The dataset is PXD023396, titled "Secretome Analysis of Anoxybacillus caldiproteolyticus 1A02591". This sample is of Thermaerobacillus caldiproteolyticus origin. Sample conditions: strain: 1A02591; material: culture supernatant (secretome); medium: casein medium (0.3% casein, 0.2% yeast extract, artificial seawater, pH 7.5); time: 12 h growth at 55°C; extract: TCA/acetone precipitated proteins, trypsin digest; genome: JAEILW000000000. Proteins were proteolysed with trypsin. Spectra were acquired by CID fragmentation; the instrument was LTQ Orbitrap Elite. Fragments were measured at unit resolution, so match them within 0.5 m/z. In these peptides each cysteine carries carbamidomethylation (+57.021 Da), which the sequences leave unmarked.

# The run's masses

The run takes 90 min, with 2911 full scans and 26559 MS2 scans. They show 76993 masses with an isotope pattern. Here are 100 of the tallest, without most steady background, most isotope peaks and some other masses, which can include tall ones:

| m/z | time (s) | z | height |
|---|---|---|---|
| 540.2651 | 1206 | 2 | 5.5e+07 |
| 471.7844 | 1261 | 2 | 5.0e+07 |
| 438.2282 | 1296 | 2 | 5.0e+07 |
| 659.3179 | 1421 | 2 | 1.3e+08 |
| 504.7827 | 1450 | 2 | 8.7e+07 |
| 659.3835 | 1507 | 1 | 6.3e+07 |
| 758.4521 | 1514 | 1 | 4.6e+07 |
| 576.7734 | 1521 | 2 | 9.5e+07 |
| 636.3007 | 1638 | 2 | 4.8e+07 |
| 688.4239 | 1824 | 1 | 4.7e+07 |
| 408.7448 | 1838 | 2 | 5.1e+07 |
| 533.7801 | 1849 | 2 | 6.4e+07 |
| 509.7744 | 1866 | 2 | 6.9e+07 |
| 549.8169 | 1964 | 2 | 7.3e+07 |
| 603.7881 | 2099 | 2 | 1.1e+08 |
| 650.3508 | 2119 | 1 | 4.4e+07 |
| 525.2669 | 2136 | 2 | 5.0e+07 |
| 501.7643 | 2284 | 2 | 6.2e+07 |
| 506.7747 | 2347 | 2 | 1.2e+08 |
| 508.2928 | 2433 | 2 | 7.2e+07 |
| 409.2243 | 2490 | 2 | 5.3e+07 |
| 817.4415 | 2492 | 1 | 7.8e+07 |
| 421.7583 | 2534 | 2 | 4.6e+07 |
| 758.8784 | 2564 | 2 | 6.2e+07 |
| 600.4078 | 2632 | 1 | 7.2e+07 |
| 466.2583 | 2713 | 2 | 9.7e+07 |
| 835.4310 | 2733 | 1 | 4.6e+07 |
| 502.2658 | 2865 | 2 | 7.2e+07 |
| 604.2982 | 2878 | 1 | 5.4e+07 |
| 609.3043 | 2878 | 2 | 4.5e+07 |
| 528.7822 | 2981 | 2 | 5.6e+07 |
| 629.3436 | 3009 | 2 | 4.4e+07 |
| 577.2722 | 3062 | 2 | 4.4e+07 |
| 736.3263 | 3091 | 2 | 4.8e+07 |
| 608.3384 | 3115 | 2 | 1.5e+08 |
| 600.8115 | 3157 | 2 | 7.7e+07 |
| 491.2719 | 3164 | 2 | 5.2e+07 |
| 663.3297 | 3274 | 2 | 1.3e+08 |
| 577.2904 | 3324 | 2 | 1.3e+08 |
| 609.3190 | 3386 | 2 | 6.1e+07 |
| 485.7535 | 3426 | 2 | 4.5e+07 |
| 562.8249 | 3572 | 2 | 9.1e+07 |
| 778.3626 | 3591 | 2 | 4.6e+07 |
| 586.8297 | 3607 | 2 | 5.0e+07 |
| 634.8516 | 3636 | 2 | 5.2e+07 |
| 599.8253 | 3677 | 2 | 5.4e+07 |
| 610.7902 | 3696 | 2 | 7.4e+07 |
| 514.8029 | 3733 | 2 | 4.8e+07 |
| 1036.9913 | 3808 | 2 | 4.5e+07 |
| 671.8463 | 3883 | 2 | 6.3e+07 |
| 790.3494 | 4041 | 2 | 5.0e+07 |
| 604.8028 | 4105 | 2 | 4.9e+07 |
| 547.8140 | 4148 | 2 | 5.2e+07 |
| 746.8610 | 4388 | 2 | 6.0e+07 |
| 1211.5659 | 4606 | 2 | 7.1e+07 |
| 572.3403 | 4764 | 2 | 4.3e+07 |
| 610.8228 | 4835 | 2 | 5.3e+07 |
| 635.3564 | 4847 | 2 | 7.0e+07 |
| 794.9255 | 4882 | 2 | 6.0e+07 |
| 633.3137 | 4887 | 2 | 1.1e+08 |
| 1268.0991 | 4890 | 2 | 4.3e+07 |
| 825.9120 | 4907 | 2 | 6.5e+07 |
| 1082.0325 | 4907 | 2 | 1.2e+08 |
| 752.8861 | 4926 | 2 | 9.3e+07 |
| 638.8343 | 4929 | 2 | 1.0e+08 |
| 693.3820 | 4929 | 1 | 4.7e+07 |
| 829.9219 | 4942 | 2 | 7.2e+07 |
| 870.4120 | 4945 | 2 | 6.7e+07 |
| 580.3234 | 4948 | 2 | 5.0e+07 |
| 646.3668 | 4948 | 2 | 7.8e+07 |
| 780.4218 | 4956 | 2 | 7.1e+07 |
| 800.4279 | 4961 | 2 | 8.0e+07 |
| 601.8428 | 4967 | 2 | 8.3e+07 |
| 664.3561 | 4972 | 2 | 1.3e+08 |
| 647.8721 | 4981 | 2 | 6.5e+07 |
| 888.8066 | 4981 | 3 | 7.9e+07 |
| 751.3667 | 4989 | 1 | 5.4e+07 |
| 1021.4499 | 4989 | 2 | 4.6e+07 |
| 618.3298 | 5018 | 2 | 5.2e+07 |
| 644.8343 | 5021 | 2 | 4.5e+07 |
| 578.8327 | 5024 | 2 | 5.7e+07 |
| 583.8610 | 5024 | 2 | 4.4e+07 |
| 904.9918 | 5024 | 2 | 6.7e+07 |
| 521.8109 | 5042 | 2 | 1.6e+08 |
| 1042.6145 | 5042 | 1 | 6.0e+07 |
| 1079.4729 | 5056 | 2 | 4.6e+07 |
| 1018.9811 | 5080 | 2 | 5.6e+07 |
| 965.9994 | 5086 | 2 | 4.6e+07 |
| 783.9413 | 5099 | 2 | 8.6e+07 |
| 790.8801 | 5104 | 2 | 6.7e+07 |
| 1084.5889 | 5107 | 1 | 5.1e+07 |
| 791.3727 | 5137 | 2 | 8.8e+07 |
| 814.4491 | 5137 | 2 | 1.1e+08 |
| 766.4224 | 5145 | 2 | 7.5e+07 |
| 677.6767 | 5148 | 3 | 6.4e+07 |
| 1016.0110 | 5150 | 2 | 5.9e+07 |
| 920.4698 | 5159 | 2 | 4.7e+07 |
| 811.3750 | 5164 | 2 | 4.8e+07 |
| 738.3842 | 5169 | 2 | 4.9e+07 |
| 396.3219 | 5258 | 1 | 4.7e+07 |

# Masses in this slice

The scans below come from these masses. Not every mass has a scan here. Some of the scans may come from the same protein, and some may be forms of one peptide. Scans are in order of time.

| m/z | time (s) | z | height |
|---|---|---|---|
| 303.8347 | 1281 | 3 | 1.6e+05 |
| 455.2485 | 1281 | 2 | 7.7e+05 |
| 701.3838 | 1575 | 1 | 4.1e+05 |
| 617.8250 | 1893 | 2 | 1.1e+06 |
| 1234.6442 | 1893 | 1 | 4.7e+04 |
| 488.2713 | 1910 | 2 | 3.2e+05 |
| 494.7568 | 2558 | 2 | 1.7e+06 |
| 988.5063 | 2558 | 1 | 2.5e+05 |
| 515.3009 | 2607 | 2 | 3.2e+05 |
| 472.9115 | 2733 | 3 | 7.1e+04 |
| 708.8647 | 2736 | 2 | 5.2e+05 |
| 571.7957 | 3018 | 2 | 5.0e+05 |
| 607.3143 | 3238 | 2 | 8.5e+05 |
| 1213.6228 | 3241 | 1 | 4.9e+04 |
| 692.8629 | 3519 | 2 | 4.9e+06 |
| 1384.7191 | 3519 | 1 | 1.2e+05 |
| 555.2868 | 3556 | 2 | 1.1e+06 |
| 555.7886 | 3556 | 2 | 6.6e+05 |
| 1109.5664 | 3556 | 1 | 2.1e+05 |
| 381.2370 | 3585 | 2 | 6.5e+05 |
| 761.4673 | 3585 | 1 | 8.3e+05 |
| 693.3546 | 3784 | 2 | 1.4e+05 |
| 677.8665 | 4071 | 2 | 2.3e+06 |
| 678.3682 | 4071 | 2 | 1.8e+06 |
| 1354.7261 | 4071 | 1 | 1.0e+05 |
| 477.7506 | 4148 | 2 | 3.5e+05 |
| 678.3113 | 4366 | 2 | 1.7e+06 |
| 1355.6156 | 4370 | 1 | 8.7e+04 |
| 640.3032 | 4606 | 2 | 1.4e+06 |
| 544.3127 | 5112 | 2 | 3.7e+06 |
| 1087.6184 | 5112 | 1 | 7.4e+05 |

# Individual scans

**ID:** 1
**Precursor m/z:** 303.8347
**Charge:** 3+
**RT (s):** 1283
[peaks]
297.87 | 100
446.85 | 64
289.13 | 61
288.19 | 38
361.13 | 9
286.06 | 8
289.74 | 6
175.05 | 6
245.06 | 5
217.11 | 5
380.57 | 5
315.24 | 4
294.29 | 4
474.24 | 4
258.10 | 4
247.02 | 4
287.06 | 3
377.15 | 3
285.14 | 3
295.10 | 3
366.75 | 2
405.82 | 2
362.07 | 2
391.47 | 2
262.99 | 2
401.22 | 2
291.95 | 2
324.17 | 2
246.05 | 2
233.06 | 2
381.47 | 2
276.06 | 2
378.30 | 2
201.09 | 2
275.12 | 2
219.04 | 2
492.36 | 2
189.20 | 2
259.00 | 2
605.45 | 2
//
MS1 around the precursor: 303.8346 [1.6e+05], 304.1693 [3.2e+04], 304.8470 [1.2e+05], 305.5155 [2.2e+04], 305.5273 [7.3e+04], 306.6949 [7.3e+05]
Possible sequences:
  QEHGGIIR, probability 98%
Protein: Propionyl-CoA carboxylase beta chain (HNR31_000121, A0A7W0BYS4, Thermaerobacillus caldiproteolyticus)
Marked peaks:
ion	m/z
y1	175.05
y2	288.19
precursor-18^3	297.87
b3-18	377.15
y7^2	391.47
y3	401.22

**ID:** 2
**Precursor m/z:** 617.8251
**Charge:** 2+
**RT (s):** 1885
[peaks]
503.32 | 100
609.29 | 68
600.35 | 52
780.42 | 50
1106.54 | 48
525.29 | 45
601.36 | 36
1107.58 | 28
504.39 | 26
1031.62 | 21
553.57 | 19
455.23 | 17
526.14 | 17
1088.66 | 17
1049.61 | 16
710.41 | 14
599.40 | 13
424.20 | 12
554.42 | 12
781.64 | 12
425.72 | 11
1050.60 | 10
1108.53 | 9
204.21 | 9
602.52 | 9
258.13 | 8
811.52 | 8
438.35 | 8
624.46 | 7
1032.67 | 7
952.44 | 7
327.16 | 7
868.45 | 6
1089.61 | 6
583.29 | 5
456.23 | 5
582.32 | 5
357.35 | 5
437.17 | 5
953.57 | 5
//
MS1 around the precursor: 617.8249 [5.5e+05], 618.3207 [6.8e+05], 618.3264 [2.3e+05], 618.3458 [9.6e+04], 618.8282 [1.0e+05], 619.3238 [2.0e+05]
Possible sequences:
  KGPGDGVVTGYGK, probability 99%
Protein: Propionyl-CoA carboxylase beta chain (HNR31_000121, A0A7W0BYS4, Thermaerobacillus caldiproteolyticus)
Marked peaks:
ion	m/z
y2	204.21
y4	424.20
b5-18	437.17
b5-17	438.35
b5	455.23
b5 isotope	456.23
y5	525.29
y5 isotope	526.14
a7	583.29
precursor-18^2	609.29
y6	624.46
b8	710.41
y8	780.42
b9	811.52
b10	868.45
y10	952.44
y10 isotope	953.57
b11	1031.62
b11 isotope	1032.67
y11	1049.61
y11 isotope	1050.60
b12	1088.66
y12	1106.54
y12 isotope	1107.58

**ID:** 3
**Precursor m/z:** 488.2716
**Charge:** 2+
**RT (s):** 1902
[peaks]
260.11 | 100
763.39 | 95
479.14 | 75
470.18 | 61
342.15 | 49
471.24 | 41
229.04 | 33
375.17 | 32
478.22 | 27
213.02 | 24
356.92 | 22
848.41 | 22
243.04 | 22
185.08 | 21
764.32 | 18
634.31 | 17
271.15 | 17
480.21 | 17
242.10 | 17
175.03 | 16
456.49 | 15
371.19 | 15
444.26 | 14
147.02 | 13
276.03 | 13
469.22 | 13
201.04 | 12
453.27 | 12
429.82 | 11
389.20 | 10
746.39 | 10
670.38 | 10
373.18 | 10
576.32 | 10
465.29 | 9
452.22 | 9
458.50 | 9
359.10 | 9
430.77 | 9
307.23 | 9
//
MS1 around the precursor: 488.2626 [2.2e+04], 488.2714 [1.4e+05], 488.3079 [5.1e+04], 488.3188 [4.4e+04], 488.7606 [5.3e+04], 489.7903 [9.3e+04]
Possible sequences:
  VIETVTGEK, probability 30%
Protein: Propionyl-CoA carboxylase beta chain (HNR31_000121, A0A7W0BYS4, Thermaerobacillus caldiproteolyticus), if the peptide is right
Marked peaks:
ion	m/z
y1	147.02
a2	185.08
b2	213.02
y2	276.03
b3	342.15
precursor-18^2	479.14
y6	634.31
y7	763.39
y7 isotope	764.32

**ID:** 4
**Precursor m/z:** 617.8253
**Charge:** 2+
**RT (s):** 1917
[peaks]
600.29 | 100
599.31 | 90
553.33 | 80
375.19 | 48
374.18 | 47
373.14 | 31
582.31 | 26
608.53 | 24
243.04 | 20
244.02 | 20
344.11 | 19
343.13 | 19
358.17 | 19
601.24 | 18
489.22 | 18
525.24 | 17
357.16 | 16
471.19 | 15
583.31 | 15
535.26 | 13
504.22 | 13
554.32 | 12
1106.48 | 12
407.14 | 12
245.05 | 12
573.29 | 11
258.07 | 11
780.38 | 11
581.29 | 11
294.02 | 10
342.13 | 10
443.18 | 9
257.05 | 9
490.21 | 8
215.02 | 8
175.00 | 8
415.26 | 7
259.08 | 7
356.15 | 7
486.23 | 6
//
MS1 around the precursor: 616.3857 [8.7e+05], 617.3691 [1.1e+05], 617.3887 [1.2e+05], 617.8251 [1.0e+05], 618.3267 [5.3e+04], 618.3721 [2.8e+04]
Same precursor as scan 2. The peaks in common include scan 2's y5, y8 and y12.
Possible sequences:
  KGPGDGVVTGYGK, probability 90%
Protein: Propionyl-CoA carboxylase beta chain (HNR31_000121, A0A7W0BYS4, Thermaerobacillus caldiproteolyticus)
Marked peaks:
ion	m/z
b8^2	356.15
y4-17	407.14
y5	525.24
y8	780.38
y12	1106.48

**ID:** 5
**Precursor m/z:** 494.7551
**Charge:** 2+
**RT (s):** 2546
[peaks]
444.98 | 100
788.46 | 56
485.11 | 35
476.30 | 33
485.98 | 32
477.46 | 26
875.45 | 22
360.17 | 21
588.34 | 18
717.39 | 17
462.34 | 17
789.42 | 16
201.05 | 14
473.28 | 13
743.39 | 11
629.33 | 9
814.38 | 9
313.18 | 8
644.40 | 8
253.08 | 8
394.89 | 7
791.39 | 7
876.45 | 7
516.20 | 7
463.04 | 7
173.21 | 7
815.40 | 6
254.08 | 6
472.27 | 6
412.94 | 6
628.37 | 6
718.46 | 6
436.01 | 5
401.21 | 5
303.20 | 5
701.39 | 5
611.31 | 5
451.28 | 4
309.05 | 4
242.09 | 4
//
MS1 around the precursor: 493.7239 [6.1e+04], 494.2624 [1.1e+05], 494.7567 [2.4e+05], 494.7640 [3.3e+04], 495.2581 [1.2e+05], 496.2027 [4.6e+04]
Possible sequences:
  ISAEDLGGAR, probability 99%
Protein: Propionyl-CoA carboxylase beta chain (HNR31_000121, A0A7W0BYS4, Thermaerobacillus caldiproteolyticus)
Marked peaks:
ion	m/z
a2	173.21
b2	201.05
y3	303.20
y4	360.17
y8^2	394.89
b4	401.21
y5	473.28
b5	516.20
y6	588.34
b6-18	611.31
b6	629.33
y7	717.39
y7 isotope	718.46
b8	743.39
y8	788.46
y8 isotope	789.42
b9	814.38
y9	875.45
y9 isotope	876.45

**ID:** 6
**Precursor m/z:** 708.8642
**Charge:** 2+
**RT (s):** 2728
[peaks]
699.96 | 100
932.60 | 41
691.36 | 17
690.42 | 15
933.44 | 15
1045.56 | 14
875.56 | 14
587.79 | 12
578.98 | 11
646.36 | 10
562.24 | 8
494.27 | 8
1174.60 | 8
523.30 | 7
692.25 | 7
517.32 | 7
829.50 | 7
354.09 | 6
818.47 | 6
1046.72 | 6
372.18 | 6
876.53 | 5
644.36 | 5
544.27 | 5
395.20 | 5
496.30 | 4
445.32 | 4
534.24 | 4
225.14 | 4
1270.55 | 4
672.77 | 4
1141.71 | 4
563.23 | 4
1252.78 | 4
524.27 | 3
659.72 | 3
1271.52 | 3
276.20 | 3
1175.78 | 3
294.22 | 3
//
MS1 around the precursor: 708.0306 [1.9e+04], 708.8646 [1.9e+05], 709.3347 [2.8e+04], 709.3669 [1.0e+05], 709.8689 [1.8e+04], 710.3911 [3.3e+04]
Possible sequences:
  EIELGGGDEKIEK, probability 99%
Protein: Propionyl-CoA carboxylase beta chain (HNR31_000121, A0A7W0BYS4, Thermaerobacillus caldiproteolyticus)
Marked peaks:
ion	m/z
b2-18	225.14
y2	276.20
b3-18	354.09
y4	517.32
y10^2	523.30
b11-18^2	562.24
y11-18^2	578.98
y11^2	587.79
y12^2	644.36
y5	646.36
precursor-18^2	699.96
y7	818.47
y8	875.56
y8 isotope	876.53
y9	932.60
y9 isotope	933.44
y10	1045.56
y10 isotope	1046.72
b11	1141.71
y11	1174.60
y11 isotope	1175.78
b12	1270.55
b12 isotope	1271.52

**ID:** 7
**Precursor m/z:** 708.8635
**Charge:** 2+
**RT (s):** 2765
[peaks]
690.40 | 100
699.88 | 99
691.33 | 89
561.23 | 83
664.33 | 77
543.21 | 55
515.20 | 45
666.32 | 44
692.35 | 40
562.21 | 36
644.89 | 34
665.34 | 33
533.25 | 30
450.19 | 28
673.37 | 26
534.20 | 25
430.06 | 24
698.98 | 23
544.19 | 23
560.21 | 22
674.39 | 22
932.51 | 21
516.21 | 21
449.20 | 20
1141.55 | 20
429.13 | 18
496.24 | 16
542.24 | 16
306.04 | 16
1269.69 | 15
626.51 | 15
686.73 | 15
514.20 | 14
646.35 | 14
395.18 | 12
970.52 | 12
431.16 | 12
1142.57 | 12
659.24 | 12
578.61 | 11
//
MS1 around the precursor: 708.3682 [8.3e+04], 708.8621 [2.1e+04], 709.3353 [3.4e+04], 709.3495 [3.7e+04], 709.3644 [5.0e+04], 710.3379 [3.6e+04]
The same precursor as scan 6. The peaks in common include that scan's b11, y5 and y9.
Possible sequences:
  EIELGGGDEKIEK, probability 90%
Protein: Propionyl-CoA carboxylase beta chain (HNR31_000121, A0A7W0BYS4, Thermaerobacillus caldiproteolyticus)
Marked peaks:
ion	m/z
a5	514.20
b5	542.24
y5	646.35
precursor-18^2	699.88
y9	932.51
b11	1141.55
b11 isotope	1142.57
y12-18	1269.69

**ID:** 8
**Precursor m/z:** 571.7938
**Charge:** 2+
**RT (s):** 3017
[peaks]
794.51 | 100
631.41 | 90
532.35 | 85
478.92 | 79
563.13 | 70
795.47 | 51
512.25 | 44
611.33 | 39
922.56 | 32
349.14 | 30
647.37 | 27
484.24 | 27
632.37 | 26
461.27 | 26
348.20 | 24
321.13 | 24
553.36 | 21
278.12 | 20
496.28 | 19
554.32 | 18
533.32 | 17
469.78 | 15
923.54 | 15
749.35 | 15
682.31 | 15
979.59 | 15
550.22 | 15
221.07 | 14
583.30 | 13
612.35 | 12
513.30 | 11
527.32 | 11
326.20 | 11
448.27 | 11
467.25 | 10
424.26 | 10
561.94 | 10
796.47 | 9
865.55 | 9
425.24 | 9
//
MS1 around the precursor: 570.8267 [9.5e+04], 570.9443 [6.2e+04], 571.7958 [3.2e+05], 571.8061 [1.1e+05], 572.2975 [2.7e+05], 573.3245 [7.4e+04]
Possible sequences:
  YGGAYVALNSK, probability 99%
Protein: Propionyl-CoA carboxylase beta chain (HNR31_000121, A0A7W0BYS4, Thermaerobacillus caldiproteolyticus)
Marked peaks:
ion	m/z
b2	221.07
b3	278.12
a4	321.13
y3	348.20
b4	349.14
y4	461.27
a5	484.24
b5	512.25
b5 isotope	513.30
y5	532.35
y5 isotope	533.32
precursor-18^2	563.13
a6	583.30
b6	611.33
b6 isotope	612.35
y6	631.41
y6 isotope	632.37
b7	682.31
y7	794.51
y8	865.55
y9	922.56
y9 isotope	923.54
y10	979.59

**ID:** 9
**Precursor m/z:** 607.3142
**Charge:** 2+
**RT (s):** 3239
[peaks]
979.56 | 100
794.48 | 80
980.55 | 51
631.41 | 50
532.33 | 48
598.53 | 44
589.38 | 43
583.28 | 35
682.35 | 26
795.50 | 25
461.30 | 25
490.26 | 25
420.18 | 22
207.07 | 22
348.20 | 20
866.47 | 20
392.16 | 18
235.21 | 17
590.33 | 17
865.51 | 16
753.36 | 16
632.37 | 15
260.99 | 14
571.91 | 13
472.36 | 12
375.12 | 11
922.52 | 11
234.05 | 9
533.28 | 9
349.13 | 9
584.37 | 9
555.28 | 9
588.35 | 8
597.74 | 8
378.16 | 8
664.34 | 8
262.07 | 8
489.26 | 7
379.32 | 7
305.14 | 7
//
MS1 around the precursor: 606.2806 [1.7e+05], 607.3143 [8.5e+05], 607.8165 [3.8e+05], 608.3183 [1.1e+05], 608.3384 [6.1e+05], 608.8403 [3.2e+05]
Relative to scan 8, this peptide measures about 71.04 Da heavier. The peaks in common include that scan's y3, y4, y5, y6, y7, y8, y9 and y10. Shifted by that mass: scan 8's b3 to 349.13 (b4 here), b4 to 420.18 (b5 here), b5 to 583.28 (b6 here), b6 to 682.35 (b7 here), b7 to 753.36 (b8 here).
Possible sequences:
  AYGGAYVALNSK, probability 99%
Protein: Propionyl-CoA carboxylase beta chain (HNR31_000121, A0A7W0BYS4, Thermaerobacillus caldiproteolyticus)
Marked peaks:
ion	m/z
a2	207.07
y2	234.05
b2	235.21
y3	348.20
b4	349.13
a5	392.16
b5	420.18
y4	461.30
y10^2	490.26
y5	532.33
y5 isotope	533.28
a6	555.28
y11^2	571.91
b6	583.28
b6 isotope	584.37
precursor-18^2	598.53
y6	631.41
y6 isotope	632.37
b7-18	664.34
b7	682.35
b8	753.36
y7	794.48
y7 isotope	795.50
y8	865.51
b9	866.47
y9	922.52
y10	979.56

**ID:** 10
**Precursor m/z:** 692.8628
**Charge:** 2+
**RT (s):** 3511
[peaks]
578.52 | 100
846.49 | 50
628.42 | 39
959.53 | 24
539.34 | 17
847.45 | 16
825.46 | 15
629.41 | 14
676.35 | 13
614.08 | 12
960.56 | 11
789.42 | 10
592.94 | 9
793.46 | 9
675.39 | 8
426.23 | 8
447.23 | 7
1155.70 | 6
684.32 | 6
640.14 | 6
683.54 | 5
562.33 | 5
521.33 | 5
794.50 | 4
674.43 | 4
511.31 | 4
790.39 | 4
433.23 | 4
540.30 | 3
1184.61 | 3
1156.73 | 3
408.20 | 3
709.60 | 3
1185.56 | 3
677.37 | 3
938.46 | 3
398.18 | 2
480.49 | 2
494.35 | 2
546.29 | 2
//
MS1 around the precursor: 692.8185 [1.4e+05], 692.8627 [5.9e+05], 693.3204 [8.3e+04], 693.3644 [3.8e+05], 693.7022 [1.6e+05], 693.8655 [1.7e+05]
Possible sequences:
  TGAPVIGLNDSGGAR, probability 99%
Protein: Propionyl-CoA carboxylase beta chain (HNR31_000121, A0A7W0BYS4, Thermaerobacillus caldiproteolyticus)
Marked peaks:
ion	m/z
a5	398.18
b5-18	408.20
b5	426.23
y5	447.23
y10^2	480.49
a6	511.31
b6-18	521.33
b6	539.34
b6 isotope	540.30
y6	562.33
y12^2	578.52
y13^2	614.08
y7	676.35
y7 isotope	677.37
b8	709.60
y8	789.42
y8 isotope	790.39
y9	846.49
y9 isotope	847.45
b10	938.46
y10	959.53
y10 isotope	960.56
y12	1155.70
y12 isotope	1156.73

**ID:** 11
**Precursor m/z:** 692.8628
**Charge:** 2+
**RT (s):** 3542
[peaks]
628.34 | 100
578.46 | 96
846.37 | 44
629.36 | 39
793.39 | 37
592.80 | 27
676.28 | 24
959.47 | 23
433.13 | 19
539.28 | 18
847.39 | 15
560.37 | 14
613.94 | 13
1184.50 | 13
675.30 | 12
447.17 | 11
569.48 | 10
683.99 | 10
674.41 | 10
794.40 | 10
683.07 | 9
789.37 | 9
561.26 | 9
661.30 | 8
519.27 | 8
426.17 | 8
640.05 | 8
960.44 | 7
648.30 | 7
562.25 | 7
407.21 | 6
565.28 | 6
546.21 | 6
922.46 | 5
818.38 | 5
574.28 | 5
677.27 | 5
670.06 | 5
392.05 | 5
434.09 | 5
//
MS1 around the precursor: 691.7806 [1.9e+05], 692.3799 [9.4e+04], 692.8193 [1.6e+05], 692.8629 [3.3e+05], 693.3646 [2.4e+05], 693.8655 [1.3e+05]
The same precursor as scan 10. Shared peaks include scan 10's y5, y6, y7, y8, y9, y10, y12^2 and y13^2.
Possible sequences:
  TGAPVIGLNDSGGAR, probability 99%
Protein: Propionyl-CoA carboxylase beta chain (HNR31_000121, A0A7W0BYS4, Thermaerobacillus caldiproteolyticus)
Marked peaks:
ion	m/z
b5	426.17
y5	447.17
b6	539.28
y6	562.25
y12-18^2	569.48
y12^2	578.46
y13^2	613.94
y7	676.28
y7 isotope	677.27
precursor-18^2	683.99
y8	789.37
y9	846.37
y9 isotope	847.39
y10	959.47
y10 isotope	960.44

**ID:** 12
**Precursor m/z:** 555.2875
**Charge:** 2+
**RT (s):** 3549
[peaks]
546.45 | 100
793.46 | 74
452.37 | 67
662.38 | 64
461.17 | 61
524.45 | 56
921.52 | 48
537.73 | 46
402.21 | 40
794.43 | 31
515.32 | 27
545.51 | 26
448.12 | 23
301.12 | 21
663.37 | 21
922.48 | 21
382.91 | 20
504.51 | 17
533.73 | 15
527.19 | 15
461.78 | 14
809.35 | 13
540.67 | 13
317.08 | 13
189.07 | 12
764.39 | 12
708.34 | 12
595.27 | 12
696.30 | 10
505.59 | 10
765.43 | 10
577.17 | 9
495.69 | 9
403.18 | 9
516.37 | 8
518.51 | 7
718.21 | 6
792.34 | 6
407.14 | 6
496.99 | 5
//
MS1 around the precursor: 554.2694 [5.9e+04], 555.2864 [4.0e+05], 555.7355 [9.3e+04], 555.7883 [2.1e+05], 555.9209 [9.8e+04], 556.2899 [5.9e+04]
Possible sequences:
  TSQMFITGPK, probability 99%
Protein: Propionyl-CoA carboxylase beta chain (HNR31_000121, A0A7W0BYS4, Thermaerobacillus caldiproteolyticus)
Marked peaks:
ion	m/z
b2	189.07
y3	301.12
b3	317.08
y4	402.21
y4 isotope	403.18
b4	448.12
y8^2	461.17
y5	515.32
y5 isotope	516.37
precursor-18^2	546.45
b5-18	577.17
b5	595.27
y6	662.38
y6 isotope	663.37
b6	708.34
b7-17	792.34
y7	793.46
y7 isotope	794.43
b7	809.35
y8	921.52
y8 isotope	922.48

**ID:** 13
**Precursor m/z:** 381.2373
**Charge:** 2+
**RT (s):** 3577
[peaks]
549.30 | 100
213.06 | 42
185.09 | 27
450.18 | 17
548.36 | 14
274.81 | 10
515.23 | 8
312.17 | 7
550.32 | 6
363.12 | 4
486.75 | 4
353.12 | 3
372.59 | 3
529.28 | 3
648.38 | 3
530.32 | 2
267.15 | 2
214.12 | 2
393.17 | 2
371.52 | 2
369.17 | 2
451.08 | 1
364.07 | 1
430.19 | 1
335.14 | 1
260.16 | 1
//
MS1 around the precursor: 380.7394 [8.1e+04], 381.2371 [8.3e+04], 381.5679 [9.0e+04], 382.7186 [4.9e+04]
Possible sequences:
  IVVGFAR, probability 98%
Protein: Propionyl-CoA carboxylase beta chain (HNR31_000121, A0A7W0BYS4, Thermaerobacillus caldiproteolyticus)
Marked peaks:
ion	m/z
a2	185.09
b2	213.06
b3	312.17
b4	369.17
y3	393.17
y4	450.18
y4 isotope	451.08
y5	549.30
y5 isotope	550.32
y6	648.38

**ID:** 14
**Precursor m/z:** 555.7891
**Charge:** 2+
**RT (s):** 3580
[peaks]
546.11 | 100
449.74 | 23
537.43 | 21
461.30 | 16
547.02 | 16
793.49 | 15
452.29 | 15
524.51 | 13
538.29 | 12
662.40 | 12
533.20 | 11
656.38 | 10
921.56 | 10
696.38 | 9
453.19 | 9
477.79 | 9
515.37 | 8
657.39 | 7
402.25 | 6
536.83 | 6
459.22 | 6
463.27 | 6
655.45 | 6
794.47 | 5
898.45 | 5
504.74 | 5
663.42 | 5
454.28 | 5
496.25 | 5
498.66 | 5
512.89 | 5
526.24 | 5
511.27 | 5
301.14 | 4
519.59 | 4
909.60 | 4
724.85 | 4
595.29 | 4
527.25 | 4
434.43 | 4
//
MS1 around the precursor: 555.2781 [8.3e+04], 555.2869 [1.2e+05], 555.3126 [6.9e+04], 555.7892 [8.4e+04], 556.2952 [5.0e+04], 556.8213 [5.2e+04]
Possible sequences:
  TSQMFITGPK isolated at M+1, probability 99%
Protein: Propionyl-CoA carboxylase beta chain (HNR31_000121, A0A7W0BYS4, Thermaerobacillus caldiproteolyticus)
Marked peaks:
ion	m/z
y3	301.14
y4	402.25
y8-18^2	452.29
y8^2	461.30
y5	515.37
precursor-18^2	546.11
b5	595.29
y6	662.40
y6 isotope	663.42
y7	793.49
y7 isotope	794.47
y8	921.56

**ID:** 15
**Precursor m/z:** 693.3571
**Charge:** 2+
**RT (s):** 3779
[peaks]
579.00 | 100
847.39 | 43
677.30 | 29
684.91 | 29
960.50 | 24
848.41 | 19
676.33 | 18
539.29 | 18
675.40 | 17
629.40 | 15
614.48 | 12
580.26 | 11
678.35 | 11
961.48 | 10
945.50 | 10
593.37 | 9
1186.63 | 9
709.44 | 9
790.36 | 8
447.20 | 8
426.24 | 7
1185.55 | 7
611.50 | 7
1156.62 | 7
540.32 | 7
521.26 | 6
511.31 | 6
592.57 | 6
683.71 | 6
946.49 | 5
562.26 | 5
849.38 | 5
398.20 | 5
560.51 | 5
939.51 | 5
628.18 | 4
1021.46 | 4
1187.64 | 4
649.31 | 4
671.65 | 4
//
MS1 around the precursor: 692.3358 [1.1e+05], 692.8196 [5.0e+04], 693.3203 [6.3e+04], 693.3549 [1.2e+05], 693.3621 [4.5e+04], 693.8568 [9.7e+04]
Compared with scan 10, this peptide measures about 0.99 Da heavier. Recurring here: scan 10's b5, b6, b8, y5, y6, y12^2 and y13^2.
Possible sequences:
  TGAPVIGLN[Deamidated]DSGGAR, probability 98%
Protein: Propionyl-CoA carboxylase beta chain (HNR31_000121, A0A7W0BYS4, Thermaerobacillus caldiproteolyticus)
Marked peaks:
ion	m/z
a5	398.20
b5	426.24
y5	447.20
a6	511.31
b6-18	521.26
b6	539.29
b6 isotope	540.32
y6	562.26
y12^2	579.00
y13^2	614.48
y7	677.30
y7 isotope	678.35
b8	709.44
y8	790.36
y9	847.39
y9 isotope	848.41
b10	939.51
y10	960.50
y10 isotope	961.48
y12	1156.62

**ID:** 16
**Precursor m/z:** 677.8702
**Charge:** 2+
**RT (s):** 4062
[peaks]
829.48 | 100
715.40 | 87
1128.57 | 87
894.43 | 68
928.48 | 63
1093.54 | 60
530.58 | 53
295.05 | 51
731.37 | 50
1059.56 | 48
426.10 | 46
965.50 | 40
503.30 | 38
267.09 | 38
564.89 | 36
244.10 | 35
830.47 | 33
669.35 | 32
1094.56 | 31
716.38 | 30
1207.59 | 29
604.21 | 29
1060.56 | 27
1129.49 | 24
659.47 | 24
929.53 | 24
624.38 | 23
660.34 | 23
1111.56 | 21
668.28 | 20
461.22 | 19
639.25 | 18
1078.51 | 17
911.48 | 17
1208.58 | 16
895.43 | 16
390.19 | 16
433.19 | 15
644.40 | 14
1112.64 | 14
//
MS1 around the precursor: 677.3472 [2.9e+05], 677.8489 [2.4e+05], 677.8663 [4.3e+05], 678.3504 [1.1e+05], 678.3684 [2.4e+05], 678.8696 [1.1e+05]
Possible sequences:
  ILYAYSEATVPK, probability 90%
Protein: Propionyl-CoA carboxylase beta chain (HNR31_000121, A0A7W0BYS4, Thermaerobacillus caldiproteolyticus)
Marked peaks:
ion	m/z
y2	244.10
b3	390.19
a4	433.19
b4	461.22
y10^2	564.89
b5	624.38
y6	644.40
y7	731.37
y8	894.43
y8 isotope	895.43
b8	911.48
y9	965.50
b10-18	1093.54
b10-18 isotope	1094.56
b10	1111.56
b10 isotope	1112.64
y10	1128.57
y10 isotope	1129.49

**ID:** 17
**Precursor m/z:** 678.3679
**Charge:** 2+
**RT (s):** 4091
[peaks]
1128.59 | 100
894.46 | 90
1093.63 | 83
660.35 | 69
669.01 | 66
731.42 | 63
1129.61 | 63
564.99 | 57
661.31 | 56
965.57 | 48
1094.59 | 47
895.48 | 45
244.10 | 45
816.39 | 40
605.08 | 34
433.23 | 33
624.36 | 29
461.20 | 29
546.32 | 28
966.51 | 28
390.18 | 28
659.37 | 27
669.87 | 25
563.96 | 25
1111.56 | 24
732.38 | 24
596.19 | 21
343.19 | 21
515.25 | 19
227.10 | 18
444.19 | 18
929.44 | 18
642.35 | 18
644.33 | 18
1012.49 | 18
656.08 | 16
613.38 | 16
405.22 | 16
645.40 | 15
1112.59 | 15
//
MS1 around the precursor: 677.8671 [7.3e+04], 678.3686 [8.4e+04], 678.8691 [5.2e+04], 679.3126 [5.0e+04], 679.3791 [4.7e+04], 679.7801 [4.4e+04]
Possible sequences:
  ILYAYSEATVPK isolated at M+1, probability 99%
Protein: Propionyl-CoA carboxylase beta chain (HNR31_000121, A0A7W0BYS4, Thermaerobacillus caldiproteolyticus)
Marked peaks:
ion	m/z
b2 or y2-17	227.10
y2	244.10
y3	343.19
b3	390.18
y4	444.19
b4	461.20
y5	515.25
y10^2	564.99
b5	624.36
y6	644.33
precursor-18^2	669.01
y7	731.42
y7 isotope	732.38
y8	894.46
y8 isotope	895.48
y9	965.57
y9 isotope	966.51
b9	1012.49
b10	1111.56
b10 isotope	1112.59
y10	1128.59
y10 isotope	1129.61

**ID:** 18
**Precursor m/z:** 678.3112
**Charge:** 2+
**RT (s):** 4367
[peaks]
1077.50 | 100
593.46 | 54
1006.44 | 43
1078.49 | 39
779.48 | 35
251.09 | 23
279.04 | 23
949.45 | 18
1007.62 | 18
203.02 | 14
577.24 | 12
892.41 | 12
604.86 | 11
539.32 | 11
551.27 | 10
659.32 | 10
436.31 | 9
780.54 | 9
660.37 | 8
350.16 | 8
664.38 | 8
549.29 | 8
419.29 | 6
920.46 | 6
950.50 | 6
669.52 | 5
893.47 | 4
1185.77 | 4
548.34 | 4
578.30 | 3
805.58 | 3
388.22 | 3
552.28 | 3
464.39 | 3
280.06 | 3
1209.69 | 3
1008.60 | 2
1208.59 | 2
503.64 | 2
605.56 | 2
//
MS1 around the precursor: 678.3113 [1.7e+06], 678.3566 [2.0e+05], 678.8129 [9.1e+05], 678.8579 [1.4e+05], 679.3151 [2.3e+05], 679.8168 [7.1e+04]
Possible sequences:
  FMAGGLDIDSSDK, probability 99%
Protein: Propionyl-CoA carboxylase beta chain (HNR31_000121, A0A7W0BYS4, Thermaerobacillus caldiproteolyticus)
Marked peaks:
ion	m/z
a2	251.09
b2	279.04
b3	350.16
y4-17	419.29
y4	436.31
b5	464.39
y11^2	539.32
a6	549.29
y5	551.27
y5 isotope	552.28
b6	577.24
b6 isotope	578.30
y12^2	604.86
precursor-18^2	669.52
y7	779.48
y7 isotope	780.54
b8	805.58
y8	892.41
y8 isotope	893.47
b9	920.46
y9	949.45
y9 isotope	950.50
y10	1006.44
y10 isotope	1007.62
y11	1077.50
y11 isotope	1078.49
y12	1208.59
b12	1209.69

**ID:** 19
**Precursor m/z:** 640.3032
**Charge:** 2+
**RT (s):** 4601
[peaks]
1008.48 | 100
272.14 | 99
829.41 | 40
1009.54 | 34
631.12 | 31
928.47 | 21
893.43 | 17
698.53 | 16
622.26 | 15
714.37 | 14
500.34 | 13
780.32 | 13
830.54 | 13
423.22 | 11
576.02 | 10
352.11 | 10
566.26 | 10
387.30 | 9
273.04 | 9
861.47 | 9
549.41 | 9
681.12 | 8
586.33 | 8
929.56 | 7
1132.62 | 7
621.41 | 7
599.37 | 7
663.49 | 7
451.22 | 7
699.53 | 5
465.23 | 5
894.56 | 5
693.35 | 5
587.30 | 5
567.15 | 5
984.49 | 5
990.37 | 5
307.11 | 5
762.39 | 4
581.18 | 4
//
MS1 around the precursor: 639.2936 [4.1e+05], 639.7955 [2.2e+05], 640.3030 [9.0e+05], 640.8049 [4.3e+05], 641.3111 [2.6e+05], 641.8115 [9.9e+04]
Possible sequences:
  YGMVDDVIDPR, probability 99%
Protein: Propionyl-CoA carboxylase beta chain (HNR31_000121, A0A7W0BYS4, Thermaerobacillus caldiproteolyticus)
Marked peaks:
ion	m/z
y2	272.14
b3	352.11
y3	387.30
a4	423.22
b4	451.22
y8^2	465.23
y4	500.34
b5	566.26
b5 isotope	567.15
y5	599.37
precursor-18^2	631.12
b6	681.12
y6	714.37
b7-18	762.39
b7	780.32
y7	829.41
y7 isotope	830.54
b8	893.43
b8 isotope	894.56
y8	928.47
y8 isotope	929.56
b9-18	990.37
b9	1008.48
b9 isotope	1009.54

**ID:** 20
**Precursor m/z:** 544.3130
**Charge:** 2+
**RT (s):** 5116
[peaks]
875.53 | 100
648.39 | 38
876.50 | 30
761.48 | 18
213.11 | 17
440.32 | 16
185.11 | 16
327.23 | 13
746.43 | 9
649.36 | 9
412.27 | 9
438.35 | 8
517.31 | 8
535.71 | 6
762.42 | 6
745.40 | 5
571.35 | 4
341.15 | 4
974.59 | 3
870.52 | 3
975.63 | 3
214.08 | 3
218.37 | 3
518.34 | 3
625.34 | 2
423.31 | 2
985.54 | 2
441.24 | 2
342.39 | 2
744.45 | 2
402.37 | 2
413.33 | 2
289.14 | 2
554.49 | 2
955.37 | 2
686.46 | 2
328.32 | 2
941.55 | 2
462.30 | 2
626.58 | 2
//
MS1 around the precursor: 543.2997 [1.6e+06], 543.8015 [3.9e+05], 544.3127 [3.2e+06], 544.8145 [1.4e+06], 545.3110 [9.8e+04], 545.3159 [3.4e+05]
Possible sequences:
  IVNIMDLAAK, probability 99%
Protein: Propionyl-CoA carboxylase beta chain (HNR31_000121, A0A7W0BYS4, Thermaerobacillus caldiproteolyticus)
Marked peaks:
ion	m/z
a2	185.11
b2	213.11
y2	218.37
y3	289.14
b3	327.23
y4	402.37
a4	412.27
b4-17	423.31
y8^2	438.35
b4	440.32
b4 isotope	441.24
y5	517.31
y5 isotope	518.34
b5	571.35
y6	648.39
y6 isotope	649.36
b6	686.46
y7-17	744.45
y7	761.48
y7 isotope	762.42
b8	870.52
y8	875.53
y8 isotope	876.50
b9	941.55
y9	974.59

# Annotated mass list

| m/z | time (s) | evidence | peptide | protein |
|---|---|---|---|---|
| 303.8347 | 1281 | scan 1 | QEHGGIIR | Propionyl-CoA carboxylase beta chain (A0A7W0BYS4) |
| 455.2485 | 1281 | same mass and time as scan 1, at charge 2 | QEHGGIIR | Propionyl-CoA carboxylase beta chain (A0A7W0BYS4) |
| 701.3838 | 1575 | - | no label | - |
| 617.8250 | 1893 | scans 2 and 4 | KGPGDGVVTGYGK | Propionyl-CoA carboxylase beta chain (A0A7W0BYS4) |
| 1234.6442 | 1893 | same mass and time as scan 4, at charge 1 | KGPGDGVVTGYGK | Propionyl-CoA carboxylase beta chain (A0A7W0BYS4) |
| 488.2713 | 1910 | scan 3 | VIETVTGEK (only a guess) | Propionyl-CoA carboxylase beta chain (A0A7W0BYS4), if the peptide is right |
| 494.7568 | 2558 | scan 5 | ISAEDLGGAR | Propionyl-CoA carboxylase beta chain (A0A7W0BYS4) |
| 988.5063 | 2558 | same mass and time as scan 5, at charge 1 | ISAEDLGGAR | Propionyl-CoA carboxylase beta chain (A0A7W0BYS4) |
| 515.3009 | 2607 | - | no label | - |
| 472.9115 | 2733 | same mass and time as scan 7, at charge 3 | EIELGGGDEKIEK | Propionyl-CoA carboxylase beta chain (A0A7W0BYS4) |
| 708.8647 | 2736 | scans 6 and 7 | EIELGGGDEKIEK | Propionyl-CoA carboxylase beta chain (A0A7W0BYS4) |
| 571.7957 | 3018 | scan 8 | YGGAYVALNSK | Propionyl-CoA carboxylase beta chain (A0A7W0BYS4) |
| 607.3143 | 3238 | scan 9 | AYGGAYVALNSK | Propionyl-CoA carboxylase beta chain (A0A7W0BYS4) |
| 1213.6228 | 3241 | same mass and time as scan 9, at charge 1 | AYGGAYVALNSK | Propionyl-CoA carboxylase beta chain (A0A7W0BYS4) |
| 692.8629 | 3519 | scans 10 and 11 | TGAPVIGLNDSGGAR | Propionyl-CoA carboxylase beta chain (A0A7W0BYS4) |
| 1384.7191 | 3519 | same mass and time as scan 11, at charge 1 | TGAPVIGLNDSGGAR | Propionyl-CoA carboxylase beta chain (A0A7W0BYS4) |
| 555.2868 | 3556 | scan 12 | TSQMFITGPK | Propionyl-CoA carboxylase beta chain (A0A7W0BYS4) |
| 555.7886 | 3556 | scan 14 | TSQMFITGPK isolated at M+1 | Propionyl-CoA carboxylase beta chain (A0A7W0BYS4) |
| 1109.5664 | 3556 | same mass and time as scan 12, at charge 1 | TSQMFITGPK | Propionyl-CoA carboxylase beta chain (A0A7W0BYS4) |
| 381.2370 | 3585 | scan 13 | IVVGFAR | Propionyl-CoA carboxylase beta chain (A0A7W0BYS4) |
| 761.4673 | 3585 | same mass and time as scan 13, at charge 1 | IVVGFAR | Propionyl-CoA carboxylase beta chain (A0A7W0BYS4) |
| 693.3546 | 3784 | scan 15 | TGAPVIGLN[Deamidated]DSGGAR | Propionyl-CoA carboxylase beta chain (A0A7W0BYS4) |
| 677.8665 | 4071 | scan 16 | ILYAYSEATVPK | Propionyl-CoA carboxylase beta chain (A0A7W0BYS4) |
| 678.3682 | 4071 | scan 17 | ILYAYSEATVPK isolated at M+1 | Propionyl-CoA carboxylase beta chain (A0A7W0BYS4) |
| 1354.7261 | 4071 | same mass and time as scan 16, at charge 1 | ILYAYSEATVPK | Propionyl-CoA carboxylase beta chain (A0A7W0BYS4) |
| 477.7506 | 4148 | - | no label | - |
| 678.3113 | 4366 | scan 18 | FMAGGLDIDSSDK | Propionyl-CoA carboxylase beta chain (A0A7W0BYS4) |
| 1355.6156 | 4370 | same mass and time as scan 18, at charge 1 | FMAGGLDIDSSDK | Propionyl-CoA carboxylase beta chain (A0A7W0BYS4) |
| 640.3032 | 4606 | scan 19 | YGMVDDVIDPR | Propionyl-CoA carboxylase beta chain (A0A7W0BYS4) |
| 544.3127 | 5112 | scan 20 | IVNIMDLAAK | Propionyl-CoA carboxylase beta chain (A0A7W0BYS4) |
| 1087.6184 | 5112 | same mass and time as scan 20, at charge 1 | IVNIMDLAAK | Propionyl-CoA carboxylase beta chain (A0A7W0BYS4) |

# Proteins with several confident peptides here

- Scans 1, 2, 4, 5, 6, 7, 8, 9, 10, 11, 12, 13, 14, 15, 16, 17, 18, 19 and 20: 13 peptides of Propionyl-CoA carboxylase beta chain (HNR31_000121, A0A7W0BYS4, Thermaerobacillus caldiproteolyticus). These scans cover residues 17-29, 71-83, 111-135, 190-199, 209-218, 309-315, 330-342, 372-379, 384-395, 403-414 and 476-486 of its 516 residues. Scan 3 may belong here too.